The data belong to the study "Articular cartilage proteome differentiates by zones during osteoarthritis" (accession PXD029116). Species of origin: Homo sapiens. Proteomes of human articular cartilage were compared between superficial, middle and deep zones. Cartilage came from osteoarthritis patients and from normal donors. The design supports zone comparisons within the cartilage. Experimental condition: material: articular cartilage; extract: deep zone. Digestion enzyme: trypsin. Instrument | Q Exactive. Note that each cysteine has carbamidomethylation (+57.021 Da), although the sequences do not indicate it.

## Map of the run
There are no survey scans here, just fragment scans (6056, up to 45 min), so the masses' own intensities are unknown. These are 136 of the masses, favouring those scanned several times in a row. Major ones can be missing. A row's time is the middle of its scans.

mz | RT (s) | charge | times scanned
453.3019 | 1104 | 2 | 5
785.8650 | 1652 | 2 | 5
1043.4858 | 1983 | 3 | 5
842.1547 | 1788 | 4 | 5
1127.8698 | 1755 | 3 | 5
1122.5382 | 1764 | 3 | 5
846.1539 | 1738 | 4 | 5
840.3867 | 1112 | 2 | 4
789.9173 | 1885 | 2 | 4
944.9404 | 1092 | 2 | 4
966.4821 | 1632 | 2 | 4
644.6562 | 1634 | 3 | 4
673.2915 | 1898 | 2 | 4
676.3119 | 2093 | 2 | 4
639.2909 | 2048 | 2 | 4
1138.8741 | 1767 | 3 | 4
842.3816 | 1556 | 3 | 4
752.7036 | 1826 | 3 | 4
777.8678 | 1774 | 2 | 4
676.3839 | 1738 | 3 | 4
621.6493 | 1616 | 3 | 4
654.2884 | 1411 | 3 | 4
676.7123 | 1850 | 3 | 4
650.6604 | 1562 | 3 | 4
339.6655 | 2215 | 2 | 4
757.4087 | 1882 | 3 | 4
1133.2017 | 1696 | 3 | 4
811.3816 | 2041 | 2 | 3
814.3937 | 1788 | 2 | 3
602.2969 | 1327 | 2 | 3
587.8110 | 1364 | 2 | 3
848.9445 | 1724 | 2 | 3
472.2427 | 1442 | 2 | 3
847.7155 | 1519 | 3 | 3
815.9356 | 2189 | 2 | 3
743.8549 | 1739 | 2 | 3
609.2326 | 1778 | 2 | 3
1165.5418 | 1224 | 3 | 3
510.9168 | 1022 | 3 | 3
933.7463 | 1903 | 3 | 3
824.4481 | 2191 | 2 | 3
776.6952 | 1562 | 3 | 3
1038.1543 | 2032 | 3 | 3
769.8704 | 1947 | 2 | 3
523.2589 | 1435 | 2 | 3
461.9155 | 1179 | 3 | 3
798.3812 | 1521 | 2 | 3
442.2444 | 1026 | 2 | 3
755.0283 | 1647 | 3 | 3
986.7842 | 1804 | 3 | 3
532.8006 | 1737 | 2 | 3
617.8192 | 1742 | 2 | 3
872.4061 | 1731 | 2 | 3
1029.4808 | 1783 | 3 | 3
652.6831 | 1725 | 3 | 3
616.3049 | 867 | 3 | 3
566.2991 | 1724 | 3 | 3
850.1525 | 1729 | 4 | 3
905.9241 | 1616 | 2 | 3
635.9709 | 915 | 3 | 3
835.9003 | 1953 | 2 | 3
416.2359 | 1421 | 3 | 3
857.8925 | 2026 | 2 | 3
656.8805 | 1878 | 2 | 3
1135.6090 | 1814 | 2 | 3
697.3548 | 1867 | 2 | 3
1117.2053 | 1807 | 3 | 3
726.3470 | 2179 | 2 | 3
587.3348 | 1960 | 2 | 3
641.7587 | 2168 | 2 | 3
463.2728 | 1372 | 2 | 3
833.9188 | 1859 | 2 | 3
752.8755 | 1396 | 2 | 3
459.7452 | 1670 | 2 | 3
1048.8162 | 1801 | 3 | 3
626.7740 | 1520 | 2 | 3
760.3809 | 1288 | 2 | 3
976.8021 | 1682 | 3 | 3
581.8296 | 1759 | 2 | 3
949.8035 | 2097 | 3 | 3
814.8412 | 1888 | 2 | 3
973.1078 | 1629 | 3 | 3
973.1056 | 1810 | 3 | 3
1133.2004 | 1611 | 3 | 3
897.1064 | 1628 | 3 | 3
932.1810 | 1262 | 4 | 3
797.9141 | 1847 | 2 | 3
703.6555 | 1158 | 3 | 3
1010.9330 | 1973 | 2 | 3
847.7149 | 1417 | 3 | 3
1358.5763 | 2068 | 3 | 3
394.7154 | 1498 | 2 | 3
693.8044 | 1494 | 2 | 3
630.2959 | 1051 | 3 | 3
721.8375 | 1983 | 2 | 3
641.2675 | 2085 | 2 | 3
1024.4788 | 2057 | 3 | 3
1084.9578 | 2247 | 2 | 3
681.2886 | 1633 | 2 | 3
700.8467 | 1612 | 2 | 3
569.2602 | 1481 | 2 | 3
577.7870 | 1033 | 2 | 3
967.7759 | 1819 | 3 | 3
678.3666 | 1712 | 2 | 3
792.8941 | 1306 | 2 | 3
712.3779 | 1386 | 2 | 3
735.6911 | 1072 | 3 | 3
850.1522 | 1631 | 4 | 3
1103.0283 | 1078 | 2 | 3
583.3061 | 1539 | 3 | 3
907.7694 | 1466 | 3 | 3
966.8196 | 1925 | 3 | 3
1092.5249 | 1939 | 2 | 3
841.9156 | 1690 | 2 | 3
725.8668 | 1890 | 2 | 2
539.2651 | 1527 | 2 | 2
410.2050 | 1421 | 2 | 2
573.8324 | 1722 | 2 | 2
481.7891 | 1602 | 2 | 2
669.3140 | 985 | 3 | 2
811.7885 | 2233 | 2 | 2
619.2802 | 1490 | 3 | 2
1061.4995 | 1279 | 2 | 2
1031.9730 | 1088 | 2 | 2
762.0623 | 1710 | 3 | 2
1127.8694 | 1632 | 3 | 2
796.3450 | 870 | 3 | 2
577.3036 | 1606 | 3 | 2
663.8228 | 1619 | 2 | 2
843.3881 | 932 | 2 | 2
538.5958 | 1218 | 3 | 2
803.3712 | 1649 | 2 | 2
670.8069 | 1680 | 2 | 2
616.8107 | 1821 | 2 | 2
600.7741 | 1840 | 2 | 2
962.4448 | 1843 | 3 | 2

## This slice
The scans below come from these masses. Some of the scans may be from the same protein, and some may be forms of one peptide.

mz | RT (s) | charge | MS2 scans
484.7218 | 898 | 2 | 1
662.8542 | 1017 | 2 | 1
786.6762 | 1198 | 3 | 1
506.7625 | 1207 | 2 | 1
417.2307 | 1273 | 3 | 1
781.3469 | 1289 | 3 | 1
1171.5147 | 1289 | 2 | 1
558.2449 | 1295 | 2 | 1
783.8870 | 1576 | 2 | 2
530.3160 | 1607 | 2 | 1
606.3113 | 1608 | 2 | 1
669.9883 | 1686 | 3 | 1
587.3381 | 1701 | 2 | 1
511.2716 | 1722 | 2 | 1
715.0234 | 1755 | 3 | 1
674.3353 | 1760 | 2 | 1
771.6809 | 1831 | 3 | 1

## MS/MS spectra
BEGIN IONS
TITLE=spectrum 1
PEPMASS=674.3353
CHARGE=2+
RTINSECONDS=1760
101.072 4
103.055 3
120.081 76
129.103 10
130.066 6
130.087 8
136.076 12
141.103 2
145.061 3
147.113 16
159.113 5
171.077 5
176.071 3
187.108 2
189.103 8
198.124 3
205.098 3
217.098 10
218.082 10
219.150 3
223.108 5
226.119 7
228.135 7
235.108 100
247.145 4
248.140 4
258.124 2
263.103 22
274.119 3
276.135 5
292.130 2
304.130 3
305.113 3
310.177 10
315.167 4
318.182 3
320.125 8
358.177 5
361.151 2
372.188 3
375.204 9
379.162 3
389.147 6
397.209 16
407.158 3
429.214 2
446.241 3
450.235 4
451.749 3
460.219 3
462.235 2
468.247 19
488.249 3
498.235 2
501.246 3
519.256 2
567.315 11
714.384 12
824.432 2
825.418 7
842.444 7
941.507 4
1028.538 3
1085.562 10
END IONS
Fragment ions: 147.113 = y1; 310.177 = y2; 397.209 = y3; 468.247 = y4; 567.315 = y5; 714.384 = y6; 842.444 = y7; 941.507 = y8; 1028.538 = y9; 1085.562 = y10; 263.103 = b2; 320.125 = b3; 407.158 = b4; 129.103 = y1-H2O; 130.087 = y1-NH3; 450.235 = y4-H2O; 824.432 = y7-H2O; 825.418 = y7-NH3; 389.147 = b4-H2O; 235.108 = a2; 292.130 = a3; 379.162 = a4; 145.061 = int. GS; 159.113 = int. SV-CO; 187.108 = int. SV; 205.098 = int. FG; 219.150 = int. FV-CO; 228.135 = int. VQ; 247.145 = int. FV; 248.140 = int. QF-CO; 276.135 = int. QF; 315.167 = int. SVQ; 318.182 = int. FVA; 372.188 = int. GSVQ; 375.204 = int. VQF; 446.241 = int. QFVA; 462.235 = int. SVQF; 101.072 = Imm-Q; 120.081 = Imm-F; 136.076 = Imm-Y
Best candidate: N[Deamidated]FGSVQFVASYK
P(correct): 0.99

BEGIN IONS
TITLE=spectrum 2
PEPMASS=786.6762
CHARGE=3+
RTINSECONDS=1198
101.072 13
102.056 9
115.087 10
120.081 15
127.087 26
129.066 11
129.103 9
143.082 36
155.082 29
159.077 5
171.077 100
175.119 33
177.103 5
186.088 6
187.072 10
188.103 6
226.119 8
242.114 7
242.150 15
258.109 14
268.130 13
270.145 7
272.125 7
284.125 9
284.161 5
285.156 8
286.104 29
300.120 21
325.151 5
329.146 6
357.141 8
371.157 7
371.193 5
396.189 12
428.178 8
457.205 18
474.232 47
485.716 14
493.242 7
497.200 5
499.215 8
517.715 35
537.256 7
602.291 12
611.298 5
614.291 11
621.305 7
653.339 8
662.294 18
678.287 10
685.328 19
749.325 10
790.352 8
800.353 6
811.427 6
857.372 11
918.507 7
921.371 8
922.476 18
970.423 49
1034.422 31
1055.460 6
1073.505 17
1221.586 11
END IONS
Fragment ions: 175.119 = y1; 474.232 = y4; 678.287 = y6; 749.325 = y7; 921.371 = y9; 1034.422 = y10; 517.715 = y10^2+; 129.066 = b2; 258.109 = b3; 371.193 = b4; 1055.460 = b12; 457.205 = y4-NH3; 614.291 = y6-CH4SO; 685.328 = y7-CH4SO; 800.353 = y8-CH4SO; 857.372 = y9-CH4SO; 970.423 = y10-CH4SO; 485.716 = y10-CH4SO^2+; 101.072 = a2; 226.119 = int. AGP; 242.114 = int. GPS; 270.145 = int. P[Oxidation]GV; 286.104 = int. P[Oxidation]GD; 300.120 = int. GEP[Oxidation]; 357.141 = int. GEP[Oxidation]G; 371.157 = int. PSGE; 102.056 = Imm-E
Best candidate: AGELGEAGPSGEP[Oxidation]GVP[Oxidation]GDAGM[Oxidation]P[Oxidation]GER
P(correct): 0.35

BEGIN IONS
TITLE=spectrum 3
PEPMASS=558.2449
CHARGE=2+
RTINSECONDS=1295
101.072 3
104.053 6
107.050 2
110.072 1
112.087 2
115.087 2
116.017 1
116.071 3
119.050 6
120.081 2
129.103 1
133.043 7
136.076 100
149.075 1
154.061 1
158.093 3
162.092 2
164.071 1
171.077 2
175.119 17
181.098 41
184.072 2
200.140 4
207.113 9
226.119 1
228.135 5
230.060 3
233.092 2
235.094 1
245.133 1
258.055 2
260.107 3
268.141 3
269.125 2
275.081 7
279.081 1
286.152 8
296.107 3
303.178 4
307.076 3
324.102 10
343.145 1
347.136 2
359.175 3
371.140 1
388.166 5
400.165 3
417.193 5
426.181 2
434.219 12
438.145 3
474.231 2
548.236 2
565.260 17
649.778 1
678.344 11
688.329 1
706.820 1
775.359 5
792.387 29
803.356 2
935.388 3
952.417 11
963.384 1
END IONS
Fragment ions: 175.119 = y1; 303.178 = y2; 434.219 = y3; 565.260 = y4; 678.344 = y5; 792.387 = y6; 952.417 = y7; 324.102 = b2; 438.145 = b3; 158.093 = y1-NH3; 286.152 = y2-NH3; 417.193 = y3-NH3; 548.236 = y4-NH3; 775.359 = y6-NH3; 935.388 = y7-NH3; 296.107 = a2; 200.140 = int. NL-CO; 228.135 = int. NL; 245.133 = int. LM; 260.107 = int. MQ; 275.081 = int. CN; 359.175 = int. NLM; 388.166 = int. CNL; 101.072 = Imm-Q; 104.053 = Imm-M; 112.087 = Imm-R-NH3; 133.043 = Imm-C(cam); 136.076 = Imm-Y
Best candidate: YCNLMMQR
P(correct): 0.99

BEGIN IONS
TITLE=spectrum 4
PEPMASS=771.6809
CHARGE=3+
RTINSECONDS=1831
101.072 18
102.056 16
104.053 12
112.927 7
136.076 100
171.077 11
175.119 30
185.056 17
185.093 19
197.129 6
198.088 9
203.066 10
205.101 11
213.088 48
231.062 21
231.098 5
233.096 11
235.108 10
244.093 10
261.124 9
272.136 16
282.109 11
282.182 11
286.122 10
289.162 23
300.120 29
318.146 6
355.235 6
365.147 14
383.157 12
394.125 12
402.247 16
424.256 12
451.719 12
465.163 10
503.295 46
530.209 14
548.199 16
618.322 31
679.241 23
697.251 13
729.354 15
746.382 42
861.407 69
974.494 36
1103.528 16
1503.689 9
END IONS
Fragment ions: 175.119 = y1; 289.162 = y2; 402.247 = y3; 503.295 = y4; 618.322 = y5; 746.382 = y6; 861.407 = y7; 974.494 = y8; 1103.528 = y9; 1503.689 = y13; 231.062 = b2; 394.125 = b3; 465.163 = b4; 697.251 = b6; 272.136 = y2-NH3; 729.354 = y6-NH3; 548.199 = b5-H2O; 679.241 = b6-H2O; 203.066 = a2; 185.093 = int. PD-CO; 205.101 = int. TM-CO; 213.088 = int. PD; 231.098 = int. TE; 233.096 = int. TM; 235.108 = int. YA; 244.093 = int. DQ; 282.109 = int. PDS-H2O; 300.120 = int. PDS; 530.209 = int. PDSTE; 101.072 = Imm-Q; 102.056 = Imm-E; 104.053 = Imm-M; 136.076 = Imm-Y
Best candidate: N[Deamidated]DYATMLPDSTEIDQDTINR
P(correct): 0.98

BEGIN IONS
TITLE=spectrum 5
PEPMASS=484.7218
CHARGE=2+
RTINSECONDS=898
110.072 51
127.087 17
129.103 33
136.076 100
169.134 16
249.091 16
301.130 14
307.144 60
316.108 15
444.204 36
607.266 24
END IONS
Fragment ions: 307.144 = y2; 444.204 = y3; 607.266 = y4; 249.091 = b2; 129.103 = y1-H2O; 301.130 = int. YH; 110.072 = Imm-H; 136.076 = Imm-Y
Best candidate: M[Oxidation]TLYHCK
P(correct): 0.99

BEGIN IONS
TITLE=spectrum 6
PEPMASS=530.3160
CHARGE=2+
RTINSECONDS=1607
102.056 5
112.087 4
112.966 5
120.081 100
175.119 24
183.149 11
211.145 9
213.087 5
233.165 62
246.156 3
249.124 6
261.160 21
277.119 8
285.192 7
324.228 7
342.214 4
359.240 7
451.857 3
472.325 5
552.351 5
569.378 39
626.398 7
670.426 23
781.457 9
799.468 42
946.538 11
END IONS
Fragment ions: 175.119 = y1; 246.156 = y2; 359.240 = y3; 472.325 = y4; 569.378 = y5; 285.192 = y5^2+; 670.426 = y6; 799.468 = y7; 946.538 = y8; 261.160 = b2; 342.214 = y3-NH3; 552.351 = y5-NH3; 781.457 = y7-H2O; 233.165 = a2; 183.149 = int. PI-CO; 211.145 = int. PI; 249.124 = int. FE-CO; 277.119 = int. FE; 324.228 = int. PIL; 102.056 = Imm-E; 112.087 = Imm-R-NH3; 120.081 = Imm-F
Best candidate: LFETPILAR
P(correct): 0.99

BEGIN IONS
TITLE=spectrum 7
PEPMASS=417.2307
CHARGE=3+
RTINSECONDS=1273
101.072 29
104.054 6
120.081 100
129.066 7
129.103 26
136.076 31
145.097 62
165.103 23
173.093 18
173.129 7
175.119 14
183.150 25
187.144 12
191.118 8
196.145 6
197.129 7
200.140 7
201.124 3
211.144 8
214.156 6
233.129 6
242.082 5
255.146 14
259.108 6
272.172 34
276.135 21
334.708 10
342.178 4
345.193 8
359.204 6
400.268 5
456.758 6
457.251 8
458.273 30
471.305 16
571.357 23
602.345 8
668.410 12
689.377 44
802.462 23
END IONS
Fragment ions: 175.119 = y1; 272.172 = y2; 400.268 = y3; 471.305 = y4; 602.345 = y5; 689.377 = y6; 345.193 = y6^2+; 802.462 = y7; 173.093 = b2; 255.146 = y2-NH3; 456.758 = y8-H2O^2+; 457.251 = y8-NH3^2+; 145.097 = a2; 173.129 = int. IS-CO; 200.140 = int. AK; 201.124 = int. IS; 276.135 = int. FQ; 101.072 = Imm-Q; 104.054 = Imm-M; 120.081 = Imm-F
Best candidate: TAFQISMAKPR
P(correct): 0.99

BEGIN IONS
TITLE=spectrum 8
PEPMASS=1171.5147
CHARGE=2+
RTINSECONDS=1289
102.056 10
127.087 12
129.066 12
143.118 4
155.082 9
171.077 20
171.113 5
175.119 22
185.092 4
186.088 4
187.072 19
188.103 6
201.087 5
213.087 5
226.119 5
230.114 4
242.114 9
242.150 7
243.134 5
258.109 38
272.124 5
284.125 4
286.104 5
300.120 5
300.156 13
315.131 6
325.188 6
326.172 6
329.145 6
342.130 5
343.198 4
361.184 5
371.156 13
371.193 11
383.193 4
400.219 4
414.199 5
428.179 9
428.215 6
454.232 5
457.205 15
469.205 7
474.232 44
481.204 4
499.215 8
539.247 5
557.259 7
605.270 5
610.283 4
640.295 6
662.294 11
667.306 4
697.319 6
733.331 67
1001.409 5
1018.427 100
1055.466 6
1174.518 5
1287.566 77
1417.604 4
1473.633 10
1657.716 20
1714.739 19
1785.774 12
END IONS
Fragment ions: 175.119 = y1; 361.184 = y3; 474.232 = y4; 605.270 = y5; 662.294 = y6; 733.331 = y7; 1018.427 = y10; 1174.518 = y12; 1287.566 = y13; 1473.633 = y15; 1657.716 = y17; 1714.739 = y18; 1785.774 = y19; 129.066 = b2; 258.109 = b3; 371.193 = b4; 428.215 = b5; 557.259 = b6; 1055.466 = b12; 457.205 = y4-NH3; 1001.409 = y10-NH3; 539.247 = b6-H2O; 610.283 = b7-H2O; 667.306 = b8-H2O; 230.114 = a3; 343.198 = a4; 400.219 = a5; 127.087 = int. GP-CO; 143.118 = int. LG-CO; 155.082 = int. GP; 171.077 = int. P[Oxidation]G; 171.113 = int. LG; 185.092 = int. PS; 187.072 = int. GE; 201.087 = int. EA; 226.119 = int. AGP; 242.114 = int. GPS; 243.134 = int. EL; 286.104 = int. P[Oxidation]GD; 300.120 = int. GEP[Oxidation]; 300.156 = int. GEL; 315.131 = int. GEAG; 371.156 = int. PSGE; 383.193 = int. P[Oxidation]GVP[Oxidation]; 102.056 = Imm-E
Best candidate: AGELGEAGPSGEP[Oxidation]GVP[Oxidation]GDAGMP[Oxidation]GER
P(correct): 0.75

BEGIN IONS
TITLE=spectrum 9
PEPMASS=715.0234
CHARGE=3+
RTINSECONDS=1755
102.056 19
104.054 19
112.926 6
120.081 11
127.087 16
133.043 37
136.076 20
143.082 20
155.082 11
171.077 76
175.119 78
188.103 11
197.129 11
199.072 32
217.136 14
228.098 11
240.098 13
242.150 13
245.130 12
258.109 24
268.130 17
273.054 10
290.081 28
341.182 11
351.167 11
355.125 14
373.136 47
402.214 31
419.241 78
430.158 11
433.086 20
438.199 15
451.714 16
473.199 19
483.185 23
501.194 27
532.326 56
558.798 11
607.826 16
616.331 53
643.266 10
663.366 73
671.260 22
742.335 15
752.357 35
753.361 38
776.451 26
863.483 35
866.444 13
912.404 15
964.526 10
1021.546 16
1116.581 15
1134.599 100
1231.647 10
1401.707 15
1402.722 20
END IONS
Fragment ions: 175.119 = y1; 419.241 = y3; 532.326 = y4; 663.366 = y5; 776.451 = y6; 863.483 = y7; 964.526 = y8; 1021.546 = y9; 1134.599 = y10; 1231.647 = y11; 616.331 = y11^2+; 242.150 = b3; 742.335 = b9; 912.404 = b11; 402.214 = y3-NH3; 1116.581 = y10-H2O; 558.798 = y10-H2O^2+; 127.087 = int. GP-CO; 143.082 = int. P[Oxidation]G-CO; 155.082 = int. GP; 171.077 = int. P[Oxidation]G; 217.136 = int. LM-CO; 240.098 = int. P[Oxidation]GS-H2O; 245.130 = int. LM; 258.109 = int. P[Oxidation]GS; 268.130 = int. P[Oxidation]GP; 341.182 = int. GLP[Oxidation]G; 373.136 = int. P[Oxidation]GSD; 430.158 = int. P[Oxidation]GSDG; 438.199 = int. P[Oxidation]GPP[Oxidation]G; 501.194 = int. P[Oxidation]GSDGA; 104.054 = Imm-M; 120.081 = Imm-F
Best candidate: AGLP[Oxidation]GSDGAP[Oxidation]GPP[Oxidation]GTSLMLPFR
P(correct): 0.65

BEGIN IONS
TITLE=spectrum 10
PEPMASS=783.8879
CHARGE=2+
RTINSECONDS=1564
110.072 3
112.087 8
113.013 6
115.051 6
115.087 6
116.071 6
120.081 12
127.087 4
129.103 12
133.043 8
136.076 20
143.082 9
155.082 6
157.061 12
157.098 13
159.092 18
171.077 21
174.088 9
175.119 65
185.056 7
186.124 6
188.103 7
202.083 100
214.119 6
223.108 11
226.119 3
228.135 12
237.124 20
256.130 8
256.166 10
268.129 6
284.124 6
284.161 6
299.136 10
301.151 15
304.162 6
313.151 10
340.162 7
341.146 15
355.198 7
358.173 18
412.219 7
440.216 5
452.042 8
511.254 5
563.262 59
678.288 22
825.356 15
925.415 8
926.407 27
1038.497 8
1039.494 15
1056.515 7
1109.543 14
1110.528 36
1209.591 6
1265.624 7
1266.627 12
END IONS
Fragment ions: 175.119 = y1; 304.162 = y2; 563.262 = y4; 678.288 = y5; 825.356 = y6; 926.407 = y7; 1039.494 = y8; 1110.528 = y9; 1209.591 = y10; 1266.627 = y11; 202.083 = b2; 301.151 = b3; 358.173 = b4; 185.056 = b2-NH3; 284.124 = b3-NH3; 340.162 = b4-H2O; 341.146 = b4-NH3; 440.216 = b5-NH3; 511.254 = b6-NH3; 174.088 = a2; 129.103 = int. VG-CO; 157.098 = int. VG; 186.124 = int. NV-CO; 214.119 = int. NV; 228.135 = int. GVA; 256.166 = int. VGV; 112.087 = Imm-R-NH3; 120.081 = Imm-F; 133.043 = Imm-C(cam)
Best candidate: SNVGVALTFN[Deamidated]CVER
P(correct): 0.99

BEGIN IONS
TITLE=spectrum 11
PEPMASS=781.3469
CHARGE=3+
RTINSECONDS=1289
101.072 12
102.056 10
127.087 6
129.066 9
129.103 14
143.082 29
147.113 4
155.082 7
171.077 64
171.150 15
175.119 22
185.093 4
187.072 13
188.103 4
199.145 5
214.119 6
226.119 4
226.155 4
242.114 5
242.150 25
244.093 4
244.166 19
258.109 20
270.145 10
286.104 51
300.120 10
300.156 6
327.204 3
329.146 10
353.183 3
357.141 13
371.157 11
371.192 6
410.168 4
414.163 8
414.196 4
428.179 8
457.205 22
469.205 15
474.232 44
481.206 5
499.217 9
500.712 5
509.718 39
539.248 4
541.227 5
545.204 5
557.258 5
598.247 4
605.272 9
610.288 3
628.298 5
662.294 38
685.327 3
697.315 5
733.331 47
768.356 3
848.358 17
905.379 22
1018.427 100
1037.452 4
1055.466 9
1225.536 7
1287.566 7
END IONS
Fragment ions: 175.119 = y1; 474.232 = y4; 605.272 = y5; 662.294 = y6; 733.331 = y7; 848.358 = y8; 905.379 = y9; 1018.427 = y10; 509.718 = y10^2+; 1287.566 = y13; 129.066 = b2; 258.109 = b3; 371.192 = b4; 557.258 = b6; 628.298 = b7; 1055.466 = b12; 1225.536 = b14; 457.205 = y4-NH3; 500.712 = y10-H2O^2+; 353.183 = b4-H2O; 539.248 = b6-H2O; 610.288 = b7-H2O; 1037.452 = b12-H2O; 101.072 = a2; 127.087 = int. GP-CO; 143.082 = int. P[Oxidation]G-CO; 155.082 = int. GP; 171.077 = int. P[Oxidation]G; 185.093 = int. PS; 187.072 = int. GE; 226.119 = int. AGP; 242.114 = int. GPS; 244.093 = int. GDA; 270.145 = int. P[Oxidation]GV; 286.104 = int. P[Oxidation]GD; 300.120 = int. GEP[Oxidation]; 300.156 = int. GEL; 357.141 = int. GEP[Oxidation]G; 371.157 = int. PSGE; 414.163 = int. P[Oxidation]GDAG; 541.227 = int. PSGEP[Oxidation]G; 545.204 = int. P[Oxidation]GDAGM; 102.056 = Imm-E
Best candidate: AGELGEAGPSGEP[Oxidation]GVP[Oxidation]GDAGMP[Oxidation]GER
P(correct): 0.75

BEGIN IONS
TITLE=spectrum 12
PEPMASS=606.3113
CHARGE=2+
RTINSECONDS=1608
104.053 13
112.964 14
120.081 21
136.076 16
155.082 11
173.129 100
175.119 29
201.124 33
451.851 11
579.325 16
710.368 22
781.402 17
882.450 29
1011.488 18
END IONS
Fragment ions: 175.119 = y1; 579.325 = y5; 710.368 = y6; 781.402 = y7; 882.450 = y8; 1011.488 = y9; 201.124 = b2; 173.129 = a2; 104.053 = Imm-M; 120.081 = Imm-F
Best candidate: SLETAMSFVAR
P(correct): 0.99

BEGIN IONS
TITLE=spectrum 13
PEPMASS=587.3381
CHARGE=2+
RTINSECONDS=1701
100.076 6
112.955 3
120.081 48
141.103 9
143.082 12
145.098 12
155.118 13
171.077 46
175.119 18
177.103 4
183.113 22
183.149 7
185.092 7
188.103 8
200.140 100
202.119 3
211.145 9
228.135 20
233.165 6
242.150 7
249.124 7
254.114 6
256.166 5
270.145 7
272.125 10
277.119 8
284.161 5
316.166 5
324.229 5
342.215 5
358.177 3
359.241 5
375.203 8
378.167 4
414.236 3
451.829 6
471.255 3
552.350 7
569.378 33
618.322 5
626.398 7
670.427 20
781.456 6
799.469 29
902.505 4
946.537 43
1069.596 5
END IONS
Relative to scan 6, the neutral mass is about 114.04 Da heavier. The peaks in common include scan 6's y1, y3, y5, y6, y7 and y8. Shifted by that mass: scan 6's b2 to 375.203 (b3 here).
Fragment ions: 175.119 = y1; 359.241 = y3; 569.378 = y5; 670.427 = y6; 799.469 = y7; 946.537 = y8; 228.135 = b2; 375.203 = b3; 342.215 = y3-NH3; 552.350 = y5-NH3; 781.456 = y7-H2O; 358.177 = b3-NH3; 200.140 = a2; 183.149 = int. PI-CO; 211.145 = int. PI; 249.124 = int. FE-CO; 277.119 = int. FE; 324.229 = int. PIL; 378.167 = int. FET; 120.081 = Imm-F
Best candidate: NLFETPILAR
P(correct): 0.99

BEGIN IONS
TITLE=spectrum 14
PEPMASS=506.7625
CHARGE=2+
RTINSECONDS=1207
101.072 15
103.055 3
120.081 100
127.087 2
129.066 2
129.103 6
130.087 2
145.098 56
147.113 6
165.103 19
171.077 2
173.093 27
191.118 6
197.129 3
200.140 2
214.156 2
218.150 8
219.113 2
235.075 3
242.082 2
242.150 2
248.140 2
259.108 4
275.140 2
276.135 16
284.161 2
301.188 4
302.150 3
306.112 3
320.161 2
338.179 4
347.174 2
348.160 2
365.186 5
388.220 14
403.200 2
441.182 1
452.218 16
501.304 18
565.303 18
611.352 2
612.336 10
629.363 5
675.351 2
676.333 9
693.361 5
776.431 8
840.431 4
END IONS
Relative to scan 7, the neutral mass is about 237.16 Da lighter. Recurring here: that scan's b2. Moved by the same mass: scan 7's y5 to 365.186 (y3 here), y6 to 452.218 (y4 here), y7 to 565.303 (y5 here).
Fragment ions: 147.113 = y1; 218.150 = y2; 365.186 = y3; 452.218 = y4; 565.303 = y5; 693.361 = y6; 840.431 = y7; 173.093 = b2; 320.161 = b3; 129.103 = y1-H2O; 130.087 = y1-NH3; 200.140 = y2-H2O; 301.188 = y3-CH4SO; 347.174 = y3-H2O; 348.160 = y3-NH3; 388.220 = y4-CH4SO; 501.304 = y5-CH4SO; 629.363 = y6-CH4SO; 675.351 = y6-H2O; 676.333 = y6-NH3; 338.179 = y6-H2O^2+; 776.431 = y7-CH4SO; 302.150 = b3-H2O; 145.098 = a2; 191.118 = int. AF-CO; 214.156 = int. QI-CO; 219.113 = int. AF; 235.075 = int. SM[Oxidation]; 242.150 = int. QI; 248.140 = int. FQ-CO; 276.135 = int. FQ; 306.112 = int. SM[Oxidation]A; 101.072 = Imm-Q; 120.081 = Imm-F
Best candidate: TAFQISM[Oxidation]AK
P(correct): 0.99

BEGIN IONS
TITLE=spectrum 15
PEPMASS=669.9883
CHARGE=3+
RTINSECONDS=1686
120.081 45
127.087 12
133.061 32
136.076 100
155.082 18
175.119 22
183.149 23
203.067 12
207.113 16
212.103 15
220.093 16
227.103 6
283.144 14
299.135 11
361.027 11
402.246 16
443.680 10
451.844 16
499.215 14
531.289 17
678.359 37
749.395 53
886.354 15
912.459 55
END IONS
Fragment ions: 175.119 = y1; 402.246 = y3; 531.289 = y4; 678.359 = y5; 749.395 = y6; 912.459 = y7; 212.103 = b2; 299.135 = b3; 499.215 = b5; 886.354 = b9; 127.087 = int. GP-CO; 155.082 = int. GP; 120.081 = Imm-F; 136.076 = Imm-Y
Best candidate: PNSAEESNGPIYAFENLR
P(correct): 0.99

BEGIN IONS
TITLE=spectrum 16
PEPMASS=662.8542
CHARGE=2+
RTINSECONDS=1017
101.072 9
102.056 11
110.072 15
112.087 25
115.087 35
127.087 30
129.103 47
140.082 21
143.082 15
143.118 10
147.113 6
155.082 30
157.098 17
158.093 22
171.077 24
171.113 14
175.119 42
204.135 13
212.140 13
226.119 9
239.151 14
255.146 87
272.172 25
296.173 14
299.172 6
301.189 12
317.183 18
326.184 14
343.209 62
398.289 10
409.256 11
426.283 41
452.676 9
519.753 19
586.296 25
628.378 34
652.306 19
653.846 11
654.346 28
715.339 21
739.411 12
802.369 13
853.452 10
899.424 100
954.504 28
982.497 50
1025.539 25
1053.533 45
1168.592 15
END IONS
Fragment ions: 175.119 = y1; 272.172 = y2; 343.209 = y3; 586.296 = y6; 715.339 = y7; 802.369 = y8; 899.424 = y9; 171.113 = b2; 426.283 = b4; 739.411 = b7; 853.452 = b9; 982.497 = b10; 1053.533 = b11; 158.093 = y1-NH3; 255.146 = y2-NH3; 326.184 = y3-NH3; 519.753 = y10-NH3^2+; 409.256 = b4-NH3; 143.118 = a2; 398.289 = a4; 954.504 = a10; 1025.539 = a11; 653.846 = parent-H2O^2+; 654.346 = parent-NH3^2+; 129.103 = int. GV-CO; 157.098 = int. GV; 102.056 = Imm-E; 112.087 = Imm-R-NH3
Best candidate: LGVRPSQ[Deamidated]GGEAPR
P(correct): 0.99

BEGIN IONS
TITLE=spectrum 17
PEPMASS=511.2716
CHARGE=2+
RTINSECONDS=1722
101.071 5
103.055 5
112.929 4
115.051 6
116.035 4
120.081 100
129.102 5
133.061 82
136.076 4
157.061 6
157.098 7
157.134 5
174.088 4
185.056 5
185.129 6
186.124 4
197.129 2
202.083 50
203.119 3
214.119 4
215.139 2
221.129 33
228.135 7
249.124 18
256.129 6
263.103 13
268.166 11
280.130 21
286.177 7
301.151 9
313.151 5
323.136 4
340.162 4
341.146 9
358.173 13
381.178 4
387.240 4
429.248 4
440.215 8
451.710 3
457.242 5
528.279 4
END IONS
Compared with scan 10, the neutral mass is about 545.23 Da lighter. The peaks in common include scan 10's b2, b3 and b4. Moved by the same mass: that scan's y6 to 280.130 (y2 here), y7 to 381.178 (y3 here).
Fragment ions: 133.061 = y1; 280.130 = y2; 381.178 = y3; 202.083 = b2; 301.151 = b3; 358.173 = b4; 457.242 = b5; 528.279 = b6; 115.051 = y1-H2O; 116.035 = y1-NH3; 263.103 = y2-NH3; 185.056 = b2-NH3; 340.162 = b4-H2O; 341.146 = b4-NH3; 440.215 = b5-NH3; 174.088 = a2; 429.248 = a5; 129.102 = int. VG-CO; 157.098 = int. VG; 157.134 = int. AL-CO; 185.129 = int. AL; 186.124 = int. NV-CO; 197.129 = int. LT-H2O; 214.119 = int. NV; 215.139 = int. LT; 221.129 = int. TF-CO; 228.135 = int. GVA; 249.124 = int. TF; 268.166 = int. ALT-H2O; 286.177 = int. ALT; 120.081 = Imm-F
Best candidate: SNVGVALTFN
P(correct): 0.99

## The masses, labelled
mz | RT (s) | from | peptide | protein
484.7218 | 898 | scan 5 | M[Oxidation]TLYHCK | RNASE4
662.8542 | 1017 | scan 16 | LGVRPSQ[Deamidated]GGEAPR | FN1
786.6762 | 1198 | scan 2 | AGELGEAGPSGEP[Oxidation]GVP[Oxidation]GDAGM[Oxidation]P[Oxidation]GER (only a guess) | COL9A3, if the peptide is right
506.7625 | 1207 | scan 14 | TAFQISM[Oxidation]AK | CILP
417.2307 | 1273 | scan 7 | TAFQISMAKPR | CILP
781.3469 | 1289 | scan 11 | AGELGEAGPSGEP[Oxidation]GVP[Oxidation]GDAGMP[Oxidation]GER (uncertain) | COL9A3, if the peptide is right
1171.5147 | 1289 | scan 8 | AGELGEAGPSGEP[Oxidation]GVP[Oxidation]GDAGMP[Oxidation]GER (uncertain) | COL9A3, if the peptide is right
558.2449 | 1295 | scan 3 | YCNLMMQR | RNASE4
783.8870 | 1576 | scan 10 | SNVGVALTFN[Deamidated]CVER | CILP
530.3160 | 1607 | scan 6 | LFETPILAR | MFGE8
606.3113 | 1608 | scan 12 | SLETAMSFVAR | COL6A3
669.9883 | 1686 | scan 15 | PNSAEESNGPIYAFENLR | CILP
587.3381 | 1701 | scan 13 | NLFETPILAR | MFGE8
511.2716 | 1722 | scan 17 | SNVGVALTFN | CILP
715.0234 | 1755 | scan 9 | AGLP[Oxidation]GSDGAP[Oxidation]GPP[Oxidation]GTSLMLPFR (uncertain) | COL11A2, if the peptide is right
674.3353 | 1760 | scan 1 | N[Deamidated]FGSVQFVASYK | MFGE8
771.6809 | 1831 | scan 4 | N[Deamidated]DYATMLPDSTEIDQDTINR | COL6A2

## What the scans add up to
- Scans 1, 6 and 13: 3 peptides of Lactadherin (MFGE8, Q08431). These scans cover residues 309-320 and 356-365 of its 387 residues.
- Scans 3 and 5: 2 peptides of Ribonuclease 4 (RNASE4, P34096). These scans cover residues 52-59 and 62-68 of its 147 residues.
- Scans 7, 10, 14, 15 and 17: 5 peptides of Cartilage intermediate layer protein 1 (CILP, O75339). These scans cover residues 872-900 and 1109-1122 of its 1184 residues.